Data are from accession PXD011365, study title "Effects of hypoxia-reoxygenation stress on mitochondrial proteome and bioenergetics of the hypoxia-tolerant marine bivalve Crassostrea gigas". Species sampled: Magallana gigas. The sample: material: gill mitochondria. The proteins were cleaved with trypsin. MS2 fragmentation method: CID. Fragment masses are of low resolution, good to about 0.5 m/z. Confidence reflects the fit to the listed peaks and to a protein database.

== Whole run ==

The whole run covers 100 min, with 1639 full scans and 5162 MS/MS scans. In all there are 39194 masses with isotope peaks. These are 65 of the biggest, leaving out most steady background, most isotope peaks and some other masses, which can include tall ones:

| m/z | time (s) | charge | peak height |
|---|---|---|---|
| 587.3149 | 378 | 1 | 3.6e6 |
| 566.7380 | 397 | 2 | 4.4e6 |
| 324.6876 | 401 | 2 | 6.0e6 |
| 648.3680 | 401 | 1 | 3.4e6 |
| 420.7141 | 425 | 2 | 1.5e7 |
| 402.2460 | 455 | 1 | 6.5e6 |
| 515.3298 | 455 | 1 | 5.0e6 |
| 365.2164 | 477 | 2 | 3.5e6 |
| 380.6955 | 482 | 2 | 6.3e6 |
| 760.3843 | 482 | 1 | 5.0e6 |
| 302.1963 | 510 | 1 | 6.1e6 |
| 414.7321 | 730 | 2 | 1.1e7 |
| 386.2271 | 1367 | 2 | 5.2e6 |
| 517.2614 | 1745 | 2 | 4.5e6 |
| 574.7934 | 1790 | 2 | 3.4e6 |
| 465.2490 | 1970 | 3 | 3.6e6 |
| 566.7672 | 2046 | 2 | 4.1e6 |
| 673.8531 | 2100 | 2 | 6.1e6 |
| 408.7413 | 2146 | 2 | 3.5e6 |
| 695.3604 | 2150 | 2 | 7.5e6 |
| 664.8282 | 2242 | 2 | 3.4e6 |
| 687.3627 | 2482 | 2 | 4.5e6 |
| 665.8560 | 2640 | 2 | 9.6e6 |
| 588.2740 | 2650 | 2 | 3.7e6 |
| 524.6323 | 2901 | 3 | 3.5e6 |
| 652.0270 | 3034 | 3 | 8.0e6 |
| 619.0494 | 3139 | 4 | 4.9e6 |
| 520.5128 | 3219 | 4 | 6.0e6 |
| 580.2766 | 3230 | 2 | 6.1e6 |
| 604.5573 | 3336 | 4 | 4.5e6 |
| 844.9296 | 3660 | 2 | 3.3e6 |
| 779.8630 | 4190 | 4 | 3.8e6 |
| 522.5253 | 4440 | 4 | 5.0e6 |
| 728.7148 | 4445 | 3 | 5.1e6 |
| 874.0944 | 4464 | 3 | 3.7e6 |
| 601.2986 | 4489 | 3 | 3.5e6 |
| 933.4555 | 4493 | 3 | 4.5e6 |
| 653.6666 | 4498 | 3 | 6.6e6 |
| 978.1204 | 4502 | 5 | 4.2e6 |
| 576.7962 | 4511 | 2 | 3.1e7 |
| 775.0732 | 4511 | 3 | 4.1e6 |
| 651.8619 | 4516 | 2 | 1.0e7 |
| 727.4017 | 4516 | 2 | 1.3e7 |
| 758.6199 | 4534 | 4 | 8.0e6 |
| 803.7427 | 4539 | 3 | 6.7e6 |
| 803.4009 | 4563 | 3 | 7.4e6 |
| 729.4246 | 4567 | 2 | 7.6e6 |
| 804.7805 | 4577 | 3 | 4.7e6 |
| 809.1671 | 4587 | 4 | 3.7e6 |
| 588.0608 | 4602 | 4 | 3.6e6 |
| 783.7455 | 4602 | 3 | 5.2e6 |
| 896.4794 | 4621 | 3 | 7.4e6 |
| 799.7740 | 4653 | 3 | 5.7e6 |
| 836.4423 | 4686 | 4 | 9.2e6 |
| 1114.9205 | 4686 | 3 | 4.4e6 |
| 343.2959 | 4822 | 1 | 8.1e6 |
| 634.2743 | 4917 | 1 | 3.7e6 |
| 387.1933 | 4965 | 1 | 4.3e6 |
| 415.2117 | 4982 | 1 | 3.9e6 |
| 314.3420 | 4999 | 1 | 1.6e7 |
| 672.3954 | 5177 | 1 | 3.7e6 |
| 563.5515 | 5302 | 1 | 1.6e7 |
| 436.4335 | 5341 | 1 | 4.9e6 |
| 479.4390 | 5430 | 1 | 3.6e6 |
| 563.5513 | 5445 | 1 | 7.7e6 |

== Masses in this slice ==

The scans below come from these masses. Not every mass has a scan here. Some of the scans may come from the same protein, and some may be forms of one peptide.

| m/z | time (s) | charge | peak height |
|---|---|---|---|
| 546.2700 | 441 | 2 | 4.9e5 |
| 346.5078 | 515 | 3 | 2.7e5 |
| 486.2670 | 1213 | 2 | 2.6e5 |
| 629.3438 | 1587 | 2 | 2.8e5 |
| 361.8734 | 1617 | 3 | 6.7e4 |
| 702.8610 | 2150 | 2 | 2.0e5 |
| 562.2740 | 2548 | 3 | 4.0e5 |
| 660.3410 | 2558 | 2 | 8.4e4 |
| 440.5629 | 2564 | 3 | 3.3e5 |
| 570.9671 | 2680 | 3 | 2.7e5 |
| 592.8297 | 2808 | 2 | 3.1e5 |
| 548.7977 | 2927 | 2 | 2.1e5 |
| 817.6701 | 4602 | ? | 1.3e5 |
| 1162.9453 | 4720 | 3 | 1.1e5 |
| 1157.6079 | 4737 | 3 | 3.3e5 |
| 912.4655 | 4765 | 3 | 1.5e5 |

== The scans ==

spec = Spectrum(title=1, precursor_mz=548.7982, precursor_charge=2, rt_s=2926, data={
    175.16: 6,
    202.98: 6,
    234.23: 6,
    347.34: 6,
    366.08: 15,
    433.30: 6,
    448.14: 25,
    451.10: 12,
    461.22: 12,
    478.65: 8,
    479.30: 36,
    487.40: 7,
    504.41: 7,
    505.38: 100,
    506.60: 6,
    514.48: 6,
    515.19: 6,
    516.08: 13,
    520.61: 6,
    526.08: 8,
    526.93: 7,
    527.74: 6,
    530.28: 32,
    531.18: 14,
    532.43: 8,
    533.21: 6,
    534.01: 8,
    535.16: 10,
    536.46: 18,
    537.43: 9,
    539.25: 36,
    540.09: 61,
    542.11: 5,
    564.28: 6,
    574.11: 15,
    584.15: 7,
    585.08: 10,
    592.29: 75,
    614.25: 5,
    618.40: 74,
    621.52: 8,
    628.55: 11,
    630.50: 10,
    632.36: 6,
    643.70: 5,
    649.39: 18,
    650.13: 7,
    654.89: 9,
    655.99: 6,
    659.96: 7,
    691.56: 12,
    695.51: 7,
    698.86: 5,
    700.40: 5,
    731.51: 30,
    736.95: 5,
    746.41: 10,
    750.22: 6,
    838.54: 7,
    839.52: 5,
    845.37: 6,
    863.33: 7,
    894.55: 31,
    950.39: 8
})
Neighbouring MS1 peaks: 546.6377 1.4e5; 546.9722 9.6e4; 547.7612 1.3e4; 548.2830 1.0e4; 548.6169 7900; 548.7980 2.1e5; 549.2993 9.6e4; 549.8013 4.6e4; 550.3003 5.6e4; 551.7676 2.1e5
Possible sequences:
- SDYLIGTISK 99%
From: Dynein heavy chain 5, axonemal (CGI_10010994, K1QHI6, Magallana gigas)
Fragment assignments: 505.38: y5+; 592.29: b5+; 618.40: y6+; 540.09: p-H2O++; 479.30: b4+; 894.55: y8+; 731.51: y7+; 448.14: y4+ or y8++; 649.39: b6+; 366.08: b3+; 451.10: a4+; 461.22: b4-H2O+; 950.39: b9+; 863.33: b8+; 487.40: y5-H2O+; 234.23: y2+; 845.37: b8-H2O+; 347.34: y3+; 175.16: a2+; 564.28: a5+; 202.98: b2+

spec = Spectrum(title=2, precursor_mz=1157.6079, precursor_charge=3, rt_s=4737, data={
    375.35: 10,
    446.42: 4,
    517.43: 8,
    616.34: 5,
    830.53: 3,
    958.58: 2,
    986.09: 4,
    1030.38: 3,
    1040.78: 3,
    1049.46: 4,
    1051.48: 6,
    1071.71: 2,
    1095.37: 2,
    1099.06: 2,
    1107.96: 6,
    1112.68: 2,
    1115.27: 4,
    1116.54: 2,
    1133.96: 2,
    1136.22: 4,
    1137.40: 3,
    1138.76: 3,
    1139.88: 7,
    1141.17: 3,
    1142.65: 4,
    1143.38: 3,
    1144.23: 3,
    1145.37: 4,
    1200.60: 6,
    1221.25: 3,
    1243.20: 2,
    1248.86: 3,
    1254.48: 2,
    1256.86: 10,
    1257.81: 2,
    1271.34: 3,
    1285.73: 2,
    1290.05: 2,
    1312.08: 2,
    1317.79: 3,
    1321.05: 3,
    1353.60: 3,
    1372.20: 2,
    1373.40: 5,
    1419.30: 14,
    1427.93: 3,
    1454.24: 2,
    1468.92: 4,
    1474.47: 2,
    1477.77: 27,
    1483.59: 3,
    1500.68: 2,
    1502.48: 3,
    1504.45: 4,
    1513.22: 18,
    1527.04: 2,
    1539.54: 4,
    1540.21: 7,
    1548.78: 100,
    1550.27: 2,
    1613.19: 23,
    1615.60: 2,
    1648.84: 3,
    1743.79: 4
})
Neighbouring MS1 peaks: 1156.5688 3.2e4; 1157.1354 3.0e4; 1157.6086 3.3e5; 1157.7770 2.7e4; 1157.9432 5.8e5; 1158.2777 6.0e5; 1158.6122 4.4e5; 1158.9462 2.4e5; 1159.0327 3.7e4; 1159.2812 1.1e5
Possible sequences:
- GMIWNTDLVETLELQNLMINALQTIVAAEAR 99%
From: Succinate dehydrogenase [ubiquinone] flavoprotein subunit, mitochondrial (A0A8W8N2K5, Magallana gigas)
Fragment assignments: 1548.78: b28++; 1477.77: b26++; 1613.19: b29++; 1513.22: b27++; 1419.30: b25-H2O++; 1256.86: y12+; 375.35: y3+; 517.43: y5+; 616.34: y6+; 986.09: b17++; 446.42: y4+; 1221.25: y22++; 830.53: y8+; 1071.71: y10+; 958.58: y9+; 1257.81: y12+ 13C

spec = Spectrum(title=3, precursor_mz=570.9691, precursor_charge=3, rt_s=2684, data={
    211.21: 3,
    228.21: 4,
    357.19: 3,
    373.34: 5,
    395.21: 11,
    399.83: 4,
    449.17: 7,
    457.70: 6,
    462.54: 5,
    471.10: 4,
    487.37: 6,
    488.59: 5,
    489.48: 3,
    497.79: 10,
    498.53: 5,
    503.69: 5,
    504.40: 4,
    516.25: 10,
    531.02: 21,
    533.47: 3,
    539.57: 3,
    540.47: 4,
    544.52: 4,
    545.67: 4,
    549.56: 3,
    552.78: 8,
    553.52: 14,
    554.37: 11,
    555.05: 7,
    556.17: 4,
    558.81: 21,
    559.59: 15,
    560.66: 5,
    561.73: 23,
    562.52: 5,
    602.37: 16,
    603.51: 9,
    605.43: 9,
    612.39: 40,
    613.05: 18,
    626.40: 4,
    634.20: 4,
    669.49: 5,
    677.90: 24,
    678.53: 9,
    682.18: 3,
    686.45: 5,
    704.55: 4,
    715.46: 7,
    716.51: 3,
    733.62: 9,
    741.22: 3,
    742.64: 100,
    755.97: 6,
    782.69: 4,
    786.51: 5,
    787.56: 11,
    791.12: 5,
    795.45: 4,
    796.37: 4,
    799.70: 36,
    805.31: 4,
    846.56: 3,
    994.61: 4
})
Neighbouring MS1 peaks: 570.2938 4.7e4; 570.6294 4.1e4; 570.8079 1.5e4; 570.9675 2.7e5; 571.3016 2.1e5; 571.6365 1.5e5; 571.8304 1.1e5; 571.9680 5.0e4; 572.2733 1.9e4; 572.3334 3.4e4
Possible sequences:
- KGYTMTIQAIDNPTR with an M+2 precursor 60%
From: Cadherin-23 (CGI_10025805, K1PXB6, Magallana gigas), if the peptide is right
Fragment assignments: 602.37: y5+; 497.79: b9++; 603.51: y5+ 13C; 715.46: y6+; 457.70: y8++; 487.37: y4+; 791.12: y14++; 373.34: y3+; 786.51: y7+; 795.45: b7+; 994.61: b9+; 716.51: y6+ 13C; 682.18: b6+

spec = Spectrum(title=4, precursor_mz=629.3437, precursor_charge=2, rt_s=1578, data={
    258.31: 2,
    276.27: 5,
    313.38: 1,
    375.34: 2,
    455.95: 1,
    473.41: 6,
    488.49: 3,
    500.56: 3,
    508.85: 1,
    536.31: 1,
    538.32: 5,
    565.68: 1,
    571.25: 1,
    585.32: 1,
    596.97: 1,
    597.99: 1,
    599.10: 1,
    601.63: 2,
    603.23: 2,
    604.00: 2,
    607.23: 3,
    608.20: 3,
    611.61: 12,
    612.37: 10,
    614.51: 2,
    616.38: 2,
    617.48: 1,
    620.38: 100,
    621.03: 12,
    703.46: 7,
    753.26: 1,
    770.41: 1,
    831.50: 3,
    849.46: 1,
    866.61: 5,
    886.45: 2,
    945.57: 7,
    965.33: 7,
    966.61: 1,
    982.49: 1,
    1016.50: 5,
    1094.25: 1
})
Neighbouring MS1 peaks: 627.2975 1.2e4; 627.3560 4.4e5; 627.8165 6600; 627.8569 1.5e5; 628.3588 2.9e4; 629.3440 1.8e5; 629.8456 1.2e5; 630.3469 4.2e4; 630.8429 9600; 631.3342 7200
Possible sequences:
- QLANQSQLVEK 99%
From: Dynein heavy chain 5, axonemal (CGI_10010994, K1QHI6, Magallana gigas)
Fragment assignments: 620.38: p-H2O++; 703.46: y6+; 945.57: y8+; 473.41: y8++; 538.32: b5-NH3+; 1016.50: y9+; 866.61: b8-NH3+; 276.27: y2+; 488.49: y4+; 831.50: y7+; 375.34: y3+; 770.41: b7+

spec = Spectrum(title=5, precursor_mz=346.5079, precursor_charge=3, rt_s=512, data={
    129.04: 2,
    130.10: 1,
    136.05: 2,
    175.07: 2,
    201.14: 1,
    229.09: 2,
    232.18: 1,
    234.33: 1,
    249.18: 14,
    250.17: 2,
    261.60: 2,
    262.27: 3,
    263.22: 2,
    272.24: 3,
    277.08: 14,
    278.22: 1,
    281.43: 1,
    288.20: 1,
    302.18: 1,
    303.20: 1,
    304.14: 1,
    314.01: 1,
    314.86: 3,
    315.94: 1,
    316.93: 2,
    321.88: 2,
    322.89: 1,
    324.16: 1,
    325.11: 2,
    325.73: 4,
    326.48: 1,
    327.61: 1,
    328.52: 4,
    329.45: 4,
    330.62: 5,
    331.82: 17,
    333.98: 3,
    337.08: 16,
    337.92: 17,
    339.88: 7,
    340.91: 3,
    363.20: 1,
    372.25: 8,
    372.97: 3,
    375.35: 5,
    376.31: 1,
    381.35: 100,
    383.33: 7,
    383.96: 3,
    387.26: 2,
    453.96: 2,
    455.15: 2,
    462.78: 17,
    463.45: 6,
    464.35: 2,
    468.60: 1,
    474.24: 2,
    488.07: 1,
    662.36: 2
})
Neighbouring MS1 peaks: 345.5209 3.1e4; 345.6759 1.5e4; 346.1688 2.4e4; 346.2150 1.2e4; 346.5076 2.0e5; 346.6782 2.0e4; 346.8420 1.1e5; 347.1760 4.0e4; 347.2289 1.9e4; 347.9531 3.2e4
Possible sequences:
- EM(+15.99)SWIVTR 90%
From: HMG domain-containing protein (A0A8W8MPD0, Magallana gigas)
Fragment assignments: 381.35: y6++; 337.92: y5++; 249.18: a2+; 277.08: b2+; 372.25: y6-H2O++; 375.35: y3+; 175.07: y1+; 376.31: y3+ 13C

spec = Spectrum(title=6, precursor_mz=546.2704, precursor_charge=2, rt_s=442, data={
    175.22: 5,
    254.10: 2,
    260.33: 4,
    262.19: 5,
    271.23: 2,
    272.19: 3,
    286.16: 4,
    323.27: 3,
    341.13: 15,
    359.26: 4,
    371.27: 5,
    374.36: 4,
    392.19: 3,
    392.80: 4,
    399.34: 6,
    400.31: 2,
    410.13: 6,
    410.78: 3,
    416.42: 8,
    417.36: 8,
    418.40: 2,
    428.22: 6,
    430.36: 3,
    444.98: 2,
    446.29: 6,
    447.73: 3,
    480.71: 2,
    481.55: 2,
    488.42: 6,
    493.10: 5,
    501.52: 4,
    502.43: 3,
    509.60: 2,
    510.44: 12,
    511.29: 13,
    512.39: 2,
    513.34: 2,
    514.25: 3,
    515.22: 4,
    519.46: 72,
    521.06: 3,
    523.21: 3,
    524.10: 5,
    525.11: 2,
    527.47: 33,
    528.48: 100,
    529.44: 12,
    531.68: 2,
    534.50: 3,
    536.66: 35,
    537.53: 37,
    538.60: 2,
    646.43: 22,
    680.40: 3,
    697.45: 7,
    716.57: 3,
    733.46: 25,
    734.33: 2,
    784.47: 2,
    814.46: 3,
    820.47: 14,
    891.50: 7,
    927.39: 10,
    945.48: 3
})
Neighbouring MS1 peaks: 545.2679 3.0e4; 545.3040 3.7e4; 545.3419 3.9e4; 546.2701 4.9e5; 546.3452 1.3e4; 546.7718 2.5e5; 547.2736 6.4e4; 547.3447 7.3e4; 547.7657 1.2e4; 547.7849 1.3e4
Possible sequences:
- EAASSTGNNLK 99%
From: Cadherin-23 (CGI_10025805, K1PXB6, Magallana gigas)
Fragment assignments: 537.53: p-H2O++; 733.46: y7+; 646.43: y6+; 341.13: b4-H2O+; 820.47: y8+; 927.39: b10-H2O+; 891.50: y9+; 446.29: b5+; 428.22: b5-H2O+; 488.42: y4+; 260.33: y2+; 359.26: b4+; 374.36: y3+; 814.46: b9-H2O+; 272.19: b3+; 254.10: b3-H2O+; 734.33: y7+ 13C

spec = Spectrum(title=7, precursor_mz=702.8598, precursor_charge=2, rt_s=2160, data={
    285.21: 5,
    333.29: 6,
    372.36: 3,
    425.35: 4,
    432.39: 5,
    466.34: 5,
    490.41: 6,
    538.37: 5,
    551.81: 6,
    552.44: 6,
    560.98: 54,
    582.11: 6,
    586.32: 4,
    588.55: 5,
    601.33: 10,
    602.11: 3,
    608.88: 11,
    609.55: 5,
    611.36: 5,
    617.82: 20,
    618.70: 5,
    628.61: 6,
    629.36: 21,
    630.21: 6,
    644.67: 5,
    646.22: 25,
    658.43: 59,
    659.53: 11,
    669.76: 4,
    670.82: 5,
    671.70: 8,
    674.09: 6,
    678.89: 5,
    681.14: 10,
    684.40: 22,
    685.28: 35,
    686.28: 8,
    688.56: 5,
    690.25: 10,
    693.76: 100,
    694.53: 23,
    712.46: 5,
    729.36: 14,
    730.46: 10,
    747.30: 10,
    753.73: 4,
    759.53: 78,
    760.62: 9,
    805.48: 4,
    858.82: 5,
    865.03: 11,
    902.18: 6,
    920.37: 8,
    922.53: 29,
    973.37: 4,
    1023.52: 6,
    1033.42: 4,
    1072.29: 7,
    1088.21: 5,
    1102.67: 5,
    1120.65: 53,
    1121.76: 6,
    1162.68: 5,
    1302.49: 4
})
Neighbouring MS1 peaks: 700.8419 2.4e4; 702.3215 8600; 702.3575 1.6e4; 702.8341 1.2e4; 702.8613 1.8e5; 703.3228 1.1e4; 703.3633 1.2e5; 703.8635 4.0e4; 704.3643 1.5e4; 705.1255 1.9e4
Possible sequences:
- LGNPTYTPEVSAR 99%
From: Dynein heavy chain 5, axonemal (CGI_10010994, K1QHI6, Magallana gigas)
Fragment assignments: 693.76: p-H2O++; 759.53: y7+; 658.43: y6+; 560.98: y10++; 1120.65: y10+; 922.53: y8+; 646.22: b6+ or y12++; 629.36: b6-NH3+; 617.82: y11++; 729.36: b7-H2O+; 659.53: y6+ 13C; 608.88: y11-H2O++; 747.30: b7+; 760.62: y7+ 13C; 1023.52: y9+; 1121.76: y10+ 13C; 333.29: y3+; 630.21: b6-NH3+ 13C; 466.34: b5-NH3+; 285.21: b3+; 432.39: y4+; 1102.67: y10-H2O+; 973.37: b9+

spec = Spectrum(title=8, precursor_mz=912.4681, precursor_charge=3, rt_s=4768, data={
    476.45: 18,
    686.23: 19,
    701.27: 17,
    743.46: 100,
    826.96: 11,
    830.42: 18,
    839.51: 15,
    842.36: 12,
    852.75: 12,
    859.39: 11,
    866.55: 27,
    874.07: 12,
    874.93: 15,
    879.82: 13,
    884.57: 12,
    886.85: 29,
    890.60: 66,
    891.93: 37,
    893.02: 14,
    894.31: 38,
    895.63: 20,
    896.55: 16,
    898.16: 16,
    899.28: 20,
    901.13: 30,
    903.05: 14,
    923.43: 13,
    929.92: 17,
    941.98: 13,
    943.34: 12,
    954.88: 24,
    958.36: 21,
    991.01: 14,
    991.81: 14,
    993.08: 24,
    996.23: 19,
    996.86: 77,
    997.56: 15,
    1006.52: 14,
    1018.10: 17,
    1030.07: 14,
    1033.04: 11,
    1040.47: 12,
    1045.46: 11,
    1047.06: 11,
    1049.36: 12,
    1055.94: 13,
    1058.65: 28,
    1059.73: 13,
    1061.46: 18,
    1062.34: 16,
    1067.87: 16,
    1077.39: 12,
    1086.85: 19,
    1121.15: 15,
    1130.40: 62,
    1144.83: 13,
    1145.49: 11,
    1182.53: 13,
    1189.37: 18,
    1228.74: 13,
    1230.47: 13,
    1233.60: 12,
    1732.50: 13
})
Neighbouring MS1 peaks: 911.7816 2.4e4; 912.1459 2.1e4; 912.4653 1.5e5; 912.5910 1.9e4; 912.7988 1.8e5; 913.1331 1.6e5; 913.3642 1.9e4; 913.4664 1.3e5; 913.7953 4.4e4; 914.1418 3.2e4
Possible sequences:
- LVDEDEPLFMSLIDDLFPGITLDK 90%
From: Dynein heavy chain 5, axonemal (CGI_10010994, K1QHI6, Magallana gigas)
Fragment assignments: 743.46: y7+; 996.86: b17++; 890.60: y8+; 1130.40: b20++; 1058.65: b9+; 476.45: y4+; 701.27: b6+; 1018.10: y18++; 839.51: y15++; 1228.74: b22-H2O++; 923.43: b16++; 1059.73: b9+ 13C; 1040.47: b9-H2O+; 1233.60: y11+; 1045.46: b18++

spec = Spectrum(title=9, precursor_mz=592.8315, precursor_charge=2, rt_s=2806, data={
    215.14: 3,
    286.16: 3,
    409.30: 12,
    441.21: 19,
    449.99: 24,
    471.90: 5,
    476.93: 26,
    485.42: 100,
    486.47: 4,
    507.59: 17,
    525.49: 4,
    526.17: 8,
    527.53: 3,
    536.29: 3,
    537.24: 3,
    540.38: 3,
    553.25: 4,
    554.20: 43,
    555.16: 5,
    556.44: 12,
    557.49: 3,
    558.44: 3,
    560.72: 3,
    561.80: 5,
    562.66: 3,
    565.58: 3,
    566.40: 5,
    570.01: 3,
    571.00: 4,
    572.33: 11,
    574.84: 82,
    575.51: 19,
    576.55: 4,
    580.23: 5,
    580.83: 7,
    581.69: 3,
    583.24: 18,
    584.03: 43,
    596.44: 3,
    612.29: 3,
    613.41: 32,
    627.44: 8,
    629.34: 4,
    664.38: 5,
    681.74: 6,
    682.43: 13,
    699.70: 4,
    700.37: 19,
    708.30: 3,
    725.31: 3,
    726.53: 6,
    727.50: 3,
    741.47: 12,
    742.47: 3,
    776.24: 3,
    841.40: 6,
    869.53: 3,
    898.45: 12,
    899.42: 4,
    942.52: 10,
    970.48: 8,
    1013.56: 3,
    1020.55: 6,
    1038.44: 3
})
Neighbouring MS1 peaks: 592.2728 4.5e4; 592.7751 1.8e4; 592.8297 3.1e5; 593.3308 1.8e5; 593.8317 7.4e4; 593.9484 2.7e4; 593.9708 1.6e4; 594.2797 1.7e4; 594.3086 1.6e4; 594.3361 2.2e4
Possible sequences:
- ELTDLQPQLK 99%
From: Dynein axonemal heavy chain 12 (A0A8W8L293, Magallana gigas)
Fragment assignments: 485.42: y4+; 584.03: p-H2O++; 613.41: y5+; 441.21: b4-H2O+; 700.37: b6+; 682.43: b6-H2O+; 572.33: b5+; 942.52: y8+; 726.53: y6+; 1020.55: b9-H2O+; 486.47: y4+ 13C; 215.14: a2+; 727.50: y6+ 13C; 596.44: y5-NH3+

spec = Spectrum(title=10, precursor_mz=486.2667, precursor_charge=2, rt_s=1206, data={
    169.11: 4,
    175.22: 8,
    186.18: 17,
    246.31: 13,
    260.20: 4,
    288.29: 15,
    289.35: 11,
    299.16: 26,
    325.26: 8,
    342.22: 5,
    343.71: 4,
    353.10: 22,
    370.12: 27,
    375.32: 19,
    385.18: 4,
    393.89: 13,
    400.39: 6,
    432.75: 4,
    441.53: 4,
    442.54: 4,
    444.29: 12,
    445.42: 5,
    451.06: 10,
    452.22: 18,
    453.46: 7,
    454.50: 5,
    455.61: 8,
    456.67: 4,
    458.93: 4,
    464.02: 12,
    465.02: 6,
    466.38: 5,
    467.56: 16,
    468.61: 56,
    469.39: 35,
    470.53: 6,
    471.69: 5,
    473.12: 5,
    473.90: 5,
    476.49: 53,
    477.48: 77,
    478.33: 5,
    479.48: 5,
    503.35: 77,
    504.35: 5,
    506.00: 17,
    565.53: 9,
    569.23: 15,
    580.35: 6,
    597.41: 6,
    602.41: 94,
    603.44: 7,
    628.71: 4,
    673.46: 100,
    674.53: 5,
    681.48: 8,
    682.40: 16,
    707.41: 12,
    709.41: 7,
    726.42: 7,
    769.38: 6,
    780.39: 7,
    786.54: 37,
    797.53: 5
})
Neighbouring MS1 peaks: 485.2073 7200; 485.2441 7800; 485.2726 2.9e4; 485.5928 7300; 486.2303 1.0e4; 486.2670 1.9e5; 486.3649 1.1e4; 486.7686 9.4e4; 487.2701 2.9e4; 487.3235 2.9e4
Possible sequences:
- ANLAVQEAR 99%
From: Dynein heavy chain 5, axonemal (CGI_10010994, K1QHI6, Magallana gigas)
Fragment assignments: 673.46: y6+; 602.41: y5+; 477.48: p-H2O++; 503.35: y4+; 786.54: y7+; 299.16: b3+; 375.32: y3+; 186.18: b2+; 393.89: y7++; 246.31: y2+; 451.06: y8++; 175.22: y1+; 603.44: y5+ 13C; 726.42: b7+; 709.41: b7-NH3+; 780.39: b8-NH3+; 597.41: b6+; 580.35: b6-NH3+; 674.53: y6+ 13C; 797.53: b8+; 504.35: y4+ 13C; 169.11: b2-NH3+

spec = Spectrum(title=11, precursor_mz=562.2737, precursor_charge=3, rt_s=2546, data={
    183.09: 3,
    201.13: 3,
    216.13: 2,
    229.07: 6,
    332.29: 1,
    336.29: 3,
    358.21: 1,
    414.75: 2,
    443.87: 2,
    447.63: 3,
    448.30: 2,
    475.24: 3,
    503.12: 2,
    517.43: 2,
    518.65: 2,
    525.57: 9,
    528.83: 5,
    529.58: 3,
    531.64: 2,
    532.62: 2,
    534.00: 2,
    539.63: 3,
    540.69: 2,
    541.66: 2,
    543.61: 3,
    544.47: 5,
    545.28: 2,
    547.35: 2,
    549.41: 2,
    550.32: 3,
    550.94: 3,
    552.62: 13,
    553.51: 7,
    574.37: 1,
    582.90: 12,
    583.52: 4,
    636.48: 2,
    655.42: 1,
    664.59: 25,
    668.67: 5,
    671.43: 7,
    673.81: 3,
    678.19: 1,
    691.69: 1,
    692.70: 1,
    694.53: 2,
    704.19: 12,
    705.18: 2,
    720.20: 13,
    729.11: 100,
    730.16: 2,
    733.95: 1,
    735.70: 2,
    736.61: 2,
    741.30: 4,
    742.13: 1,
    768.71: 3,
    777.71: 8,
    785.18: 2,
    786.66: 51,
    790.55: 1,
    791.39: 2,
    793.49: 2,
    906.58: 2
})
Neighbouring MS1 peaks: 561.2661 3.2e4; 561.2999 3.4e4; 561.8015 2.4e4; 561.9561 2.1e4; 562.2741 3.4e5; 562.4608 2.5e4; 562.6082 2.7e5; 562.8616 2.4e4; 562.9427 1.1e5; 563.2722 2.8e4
Possible sequences:
- LDEYDYSKPLEGQK 99%
From: Succinate dehydrogenase [ubiquinone] flavoprotein subunit, mitochondrial (A0A8W8N2K5, Magallana gigas)
Fragment assignments: 729.11: y12++; 786.66: y13++; 664.59: y11++; 720.20: y12-H2O++ or y12-NH3++; 582.90: y10++; 525.57: y9++; 777.71: y13-H2O++ or y13-NH3++; 671.43: y6+; 229.07: b2+; 336.29: y6++; 201.13: a2+

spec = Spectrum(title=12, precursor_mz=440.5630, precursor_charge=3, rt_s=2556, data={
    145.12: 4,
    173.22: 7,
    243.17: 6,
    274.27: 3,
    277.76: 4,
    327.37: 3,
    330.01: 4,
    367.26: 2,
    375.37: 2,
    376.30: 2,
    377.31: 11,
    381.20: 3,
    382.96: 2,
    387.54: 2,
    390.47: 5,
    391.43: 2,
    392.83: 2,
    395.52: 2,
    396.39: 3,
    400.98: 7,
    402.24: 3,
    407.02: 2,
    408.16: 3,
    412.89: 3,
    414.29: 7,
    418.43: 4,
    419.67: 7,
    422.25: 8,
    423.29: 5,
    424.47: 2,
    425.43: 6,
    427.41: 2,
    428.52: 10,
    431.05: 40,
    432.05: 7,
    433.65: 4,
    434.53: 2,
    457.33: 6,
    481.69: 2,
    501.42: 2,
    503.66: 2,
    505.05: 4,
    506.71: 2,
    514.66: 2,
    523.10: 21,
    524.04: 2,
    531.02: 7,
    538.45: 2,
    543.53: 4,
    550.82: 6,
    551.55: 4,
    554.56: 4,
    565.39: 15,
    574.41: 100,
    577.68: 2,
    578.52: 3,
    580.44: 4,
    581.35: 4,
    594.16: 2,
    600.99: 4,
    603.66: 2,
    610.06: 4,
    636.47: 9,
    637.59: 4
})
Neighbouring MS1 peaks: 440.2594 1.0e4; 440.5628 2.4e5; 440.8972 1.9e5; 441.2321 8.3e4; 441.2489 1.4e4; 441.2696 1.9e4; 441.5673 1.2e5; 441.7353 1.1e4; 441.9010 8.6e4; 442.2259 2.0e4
Possible sequences:
- TASFLFGGHGPTK 98%
From: VPS10 domain-containing protein (A0A8W8L0U5, Magallana gigas)
Fragment assignments: 574.41: y11++; 565.39: y11-H2O++; 377.31: y11-H2O+++; 402.24: y4+

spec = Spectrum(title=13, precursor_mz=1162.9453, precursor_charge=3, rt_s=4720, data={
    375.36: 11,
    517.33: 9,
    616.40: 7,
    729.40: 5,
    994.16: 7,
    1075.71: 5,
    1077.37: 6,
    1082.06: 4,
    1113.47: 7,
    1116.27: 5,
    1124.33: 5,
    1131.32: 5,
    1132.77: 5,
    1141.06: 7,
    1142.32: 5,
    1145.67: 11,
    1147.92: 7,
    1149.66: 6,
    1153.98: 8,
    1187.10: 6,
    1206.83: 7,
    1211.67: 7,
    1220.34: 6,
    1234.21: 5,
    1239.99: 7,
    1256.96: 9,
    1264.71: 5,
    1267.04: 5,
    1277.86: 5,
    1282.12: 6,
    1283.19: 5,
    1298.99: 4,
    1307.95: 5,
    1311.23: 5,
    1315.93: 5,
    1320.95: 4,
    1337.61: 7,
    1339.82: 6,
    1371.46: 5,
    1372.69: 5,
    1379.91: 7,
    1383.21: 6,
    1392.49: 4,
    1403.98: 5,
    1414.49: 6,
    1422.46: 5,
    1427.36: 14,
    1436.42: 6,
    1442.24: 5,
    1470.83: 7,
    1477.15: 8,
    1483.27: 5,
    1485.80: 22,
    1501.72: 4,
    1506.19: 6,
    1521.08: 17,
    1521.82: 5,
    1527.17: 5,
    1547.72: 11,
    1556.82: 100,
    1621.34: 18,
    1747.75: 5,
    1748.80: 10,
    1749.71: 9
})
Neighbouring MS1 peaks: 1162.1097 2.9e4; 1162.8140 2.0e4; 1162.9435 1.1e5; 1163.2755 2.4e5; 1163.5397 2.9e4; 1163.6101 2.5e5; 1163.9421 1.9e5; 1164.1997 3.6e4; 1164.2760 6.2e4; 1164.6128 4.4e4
Against scan 2, the neutral mass is about 16.01 Da heavier. Shared peaks include that scan's y3+, y5+, y6+ and y12+. Shifted by that mass, divided by the ion's charge: scan 2's b17++ to 994.16, b26++ to 1485.80, b27++ to 1521.08, b28++ to 1556.82, b29++ to 1621.34.
Possible sequences:
- GM(+15.99)IWNTDLVETLELQNLMINALQTIVAAEAR 55%
- GMIWNTDLVETLELQNLM(+15.99)INALQTIVAAEAR 5%
The fragments leave the site open.
From: Succinate dehydrogenase [ubiquinone] flavoprotein subunit, mitochondrial (A0A8W8N2K5, Magallana gigas), if the peptide is right
Fragment assignments (first sequence): 1556.82: b28++; 1485.80: b26++; 1621.34: b29++; 1521.08: b27++; 1427.36: b25-H2O++; 1547.72: b28-H2O++; 375.36: y3+; 517.33: y5+; 1256.96: y12+; 1379.91: b24++; 616.40: y6+; 994.16: b17++; 1436.42: b25++; 1116.27: b19++; 729.40: y7+; 1501.72: b13-NH3+

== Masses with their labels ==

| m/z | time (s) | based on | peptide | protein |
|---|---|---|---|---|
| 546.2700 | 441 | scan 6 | EAASSTGNNLK | Cadherin-23 (K1PXB6) |
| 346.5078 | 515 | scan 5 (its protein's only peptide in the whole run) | EM(+15.99)SWIVTR | HMG domain-containing protein (A0A8W8MPD0) (rests on one peptide) |
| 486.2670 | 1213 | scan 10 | ANLAVQEAR | Dynein heavy chain 5, axonemal (K1QHI6) |
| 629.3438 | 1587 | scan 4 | QLANQSQLVEK | Dynein heavy chain 5, axonemal (K1QHI6) |
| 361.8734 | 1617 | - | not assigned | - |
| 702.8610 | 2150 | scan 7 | LGNPTYTPEVSAR | Dynein heavy chain 5, axonemal (K1QHI6) |
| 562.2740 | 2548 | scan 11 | LDEYDYSKPLEGQK | Succinate dehydrogenase [ubiquinone] flavoprotein subunit, mitochondrial (A0A8W8N2K5) |
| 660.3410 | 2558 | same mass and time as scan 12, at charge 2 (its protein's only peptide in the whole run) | TASFLFGGHGPTK | VPS10 domain-containing protein (A0A8W8L0U5) (rests on one peptide) |
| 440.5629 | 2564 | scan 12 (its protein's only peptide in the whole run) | TASFLFGGHGPTK | VPS10 domain-containing protein (A0A8W8L0U5) (rests on one peptide) |
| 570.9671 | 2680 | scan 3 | KGYTMTIQAIDNPTR with an M+2 precursor (uncertain) | Cadherin-23 (K1PXB6), if the peptide is right |
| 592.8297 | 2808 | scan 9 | ELTDLQPQLK | Dynein axonemal heavy chain 12 (A0A8W8L293) |
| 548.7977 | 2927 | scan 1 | SDYLIGTISK | Dynein heavy chain 5, axonemal (K1QHI6) |
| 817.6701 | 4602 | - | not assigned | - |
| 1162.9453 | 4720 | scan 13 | GM(+15.99)IWNTDLVETLELQNLMINALQTIVAAEAR (uncertain) | Succinate dehydrogenase [ubiquinone] flavoprotein subunit, mitochondrial (A0A8W8N2K5), if the peptide is right |
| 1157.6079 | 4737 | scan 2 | GMIWNTDLVETLELQNLMINALQTIVAAEAR | Succinate dehydrogenase [ubiquinone] flavoprotein subunit, mitochondrial (A0A8W8N2K5) |
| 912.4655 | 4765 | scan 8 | LVDEDEPLFMSLIDDLFPGITLDK | Dynein heavy chain 5, axonemal (K1QHI6) |

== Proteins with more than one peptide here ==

- Scans 1, 4, 7, 8 and 10: 5 peptides of Dynein heavy chain 5, axonemal (CGI_10010994, K1QHI6, Magallana gigas). These scans cover residues 906-916, 2163-2186, 2540-2549, 3390-3398 and 3543-3555 of its 4471 residues.
- Scans 2 and 11: 2 peptides of Succinate dehydrogenase [ubiquinone] flavoprotein subunit, mitochondrial (A0A8W8N2K5, Magallana gigas). These scans cover residues 557-587 and 603-616 of its 664 residues. Scan 13 may belong here too.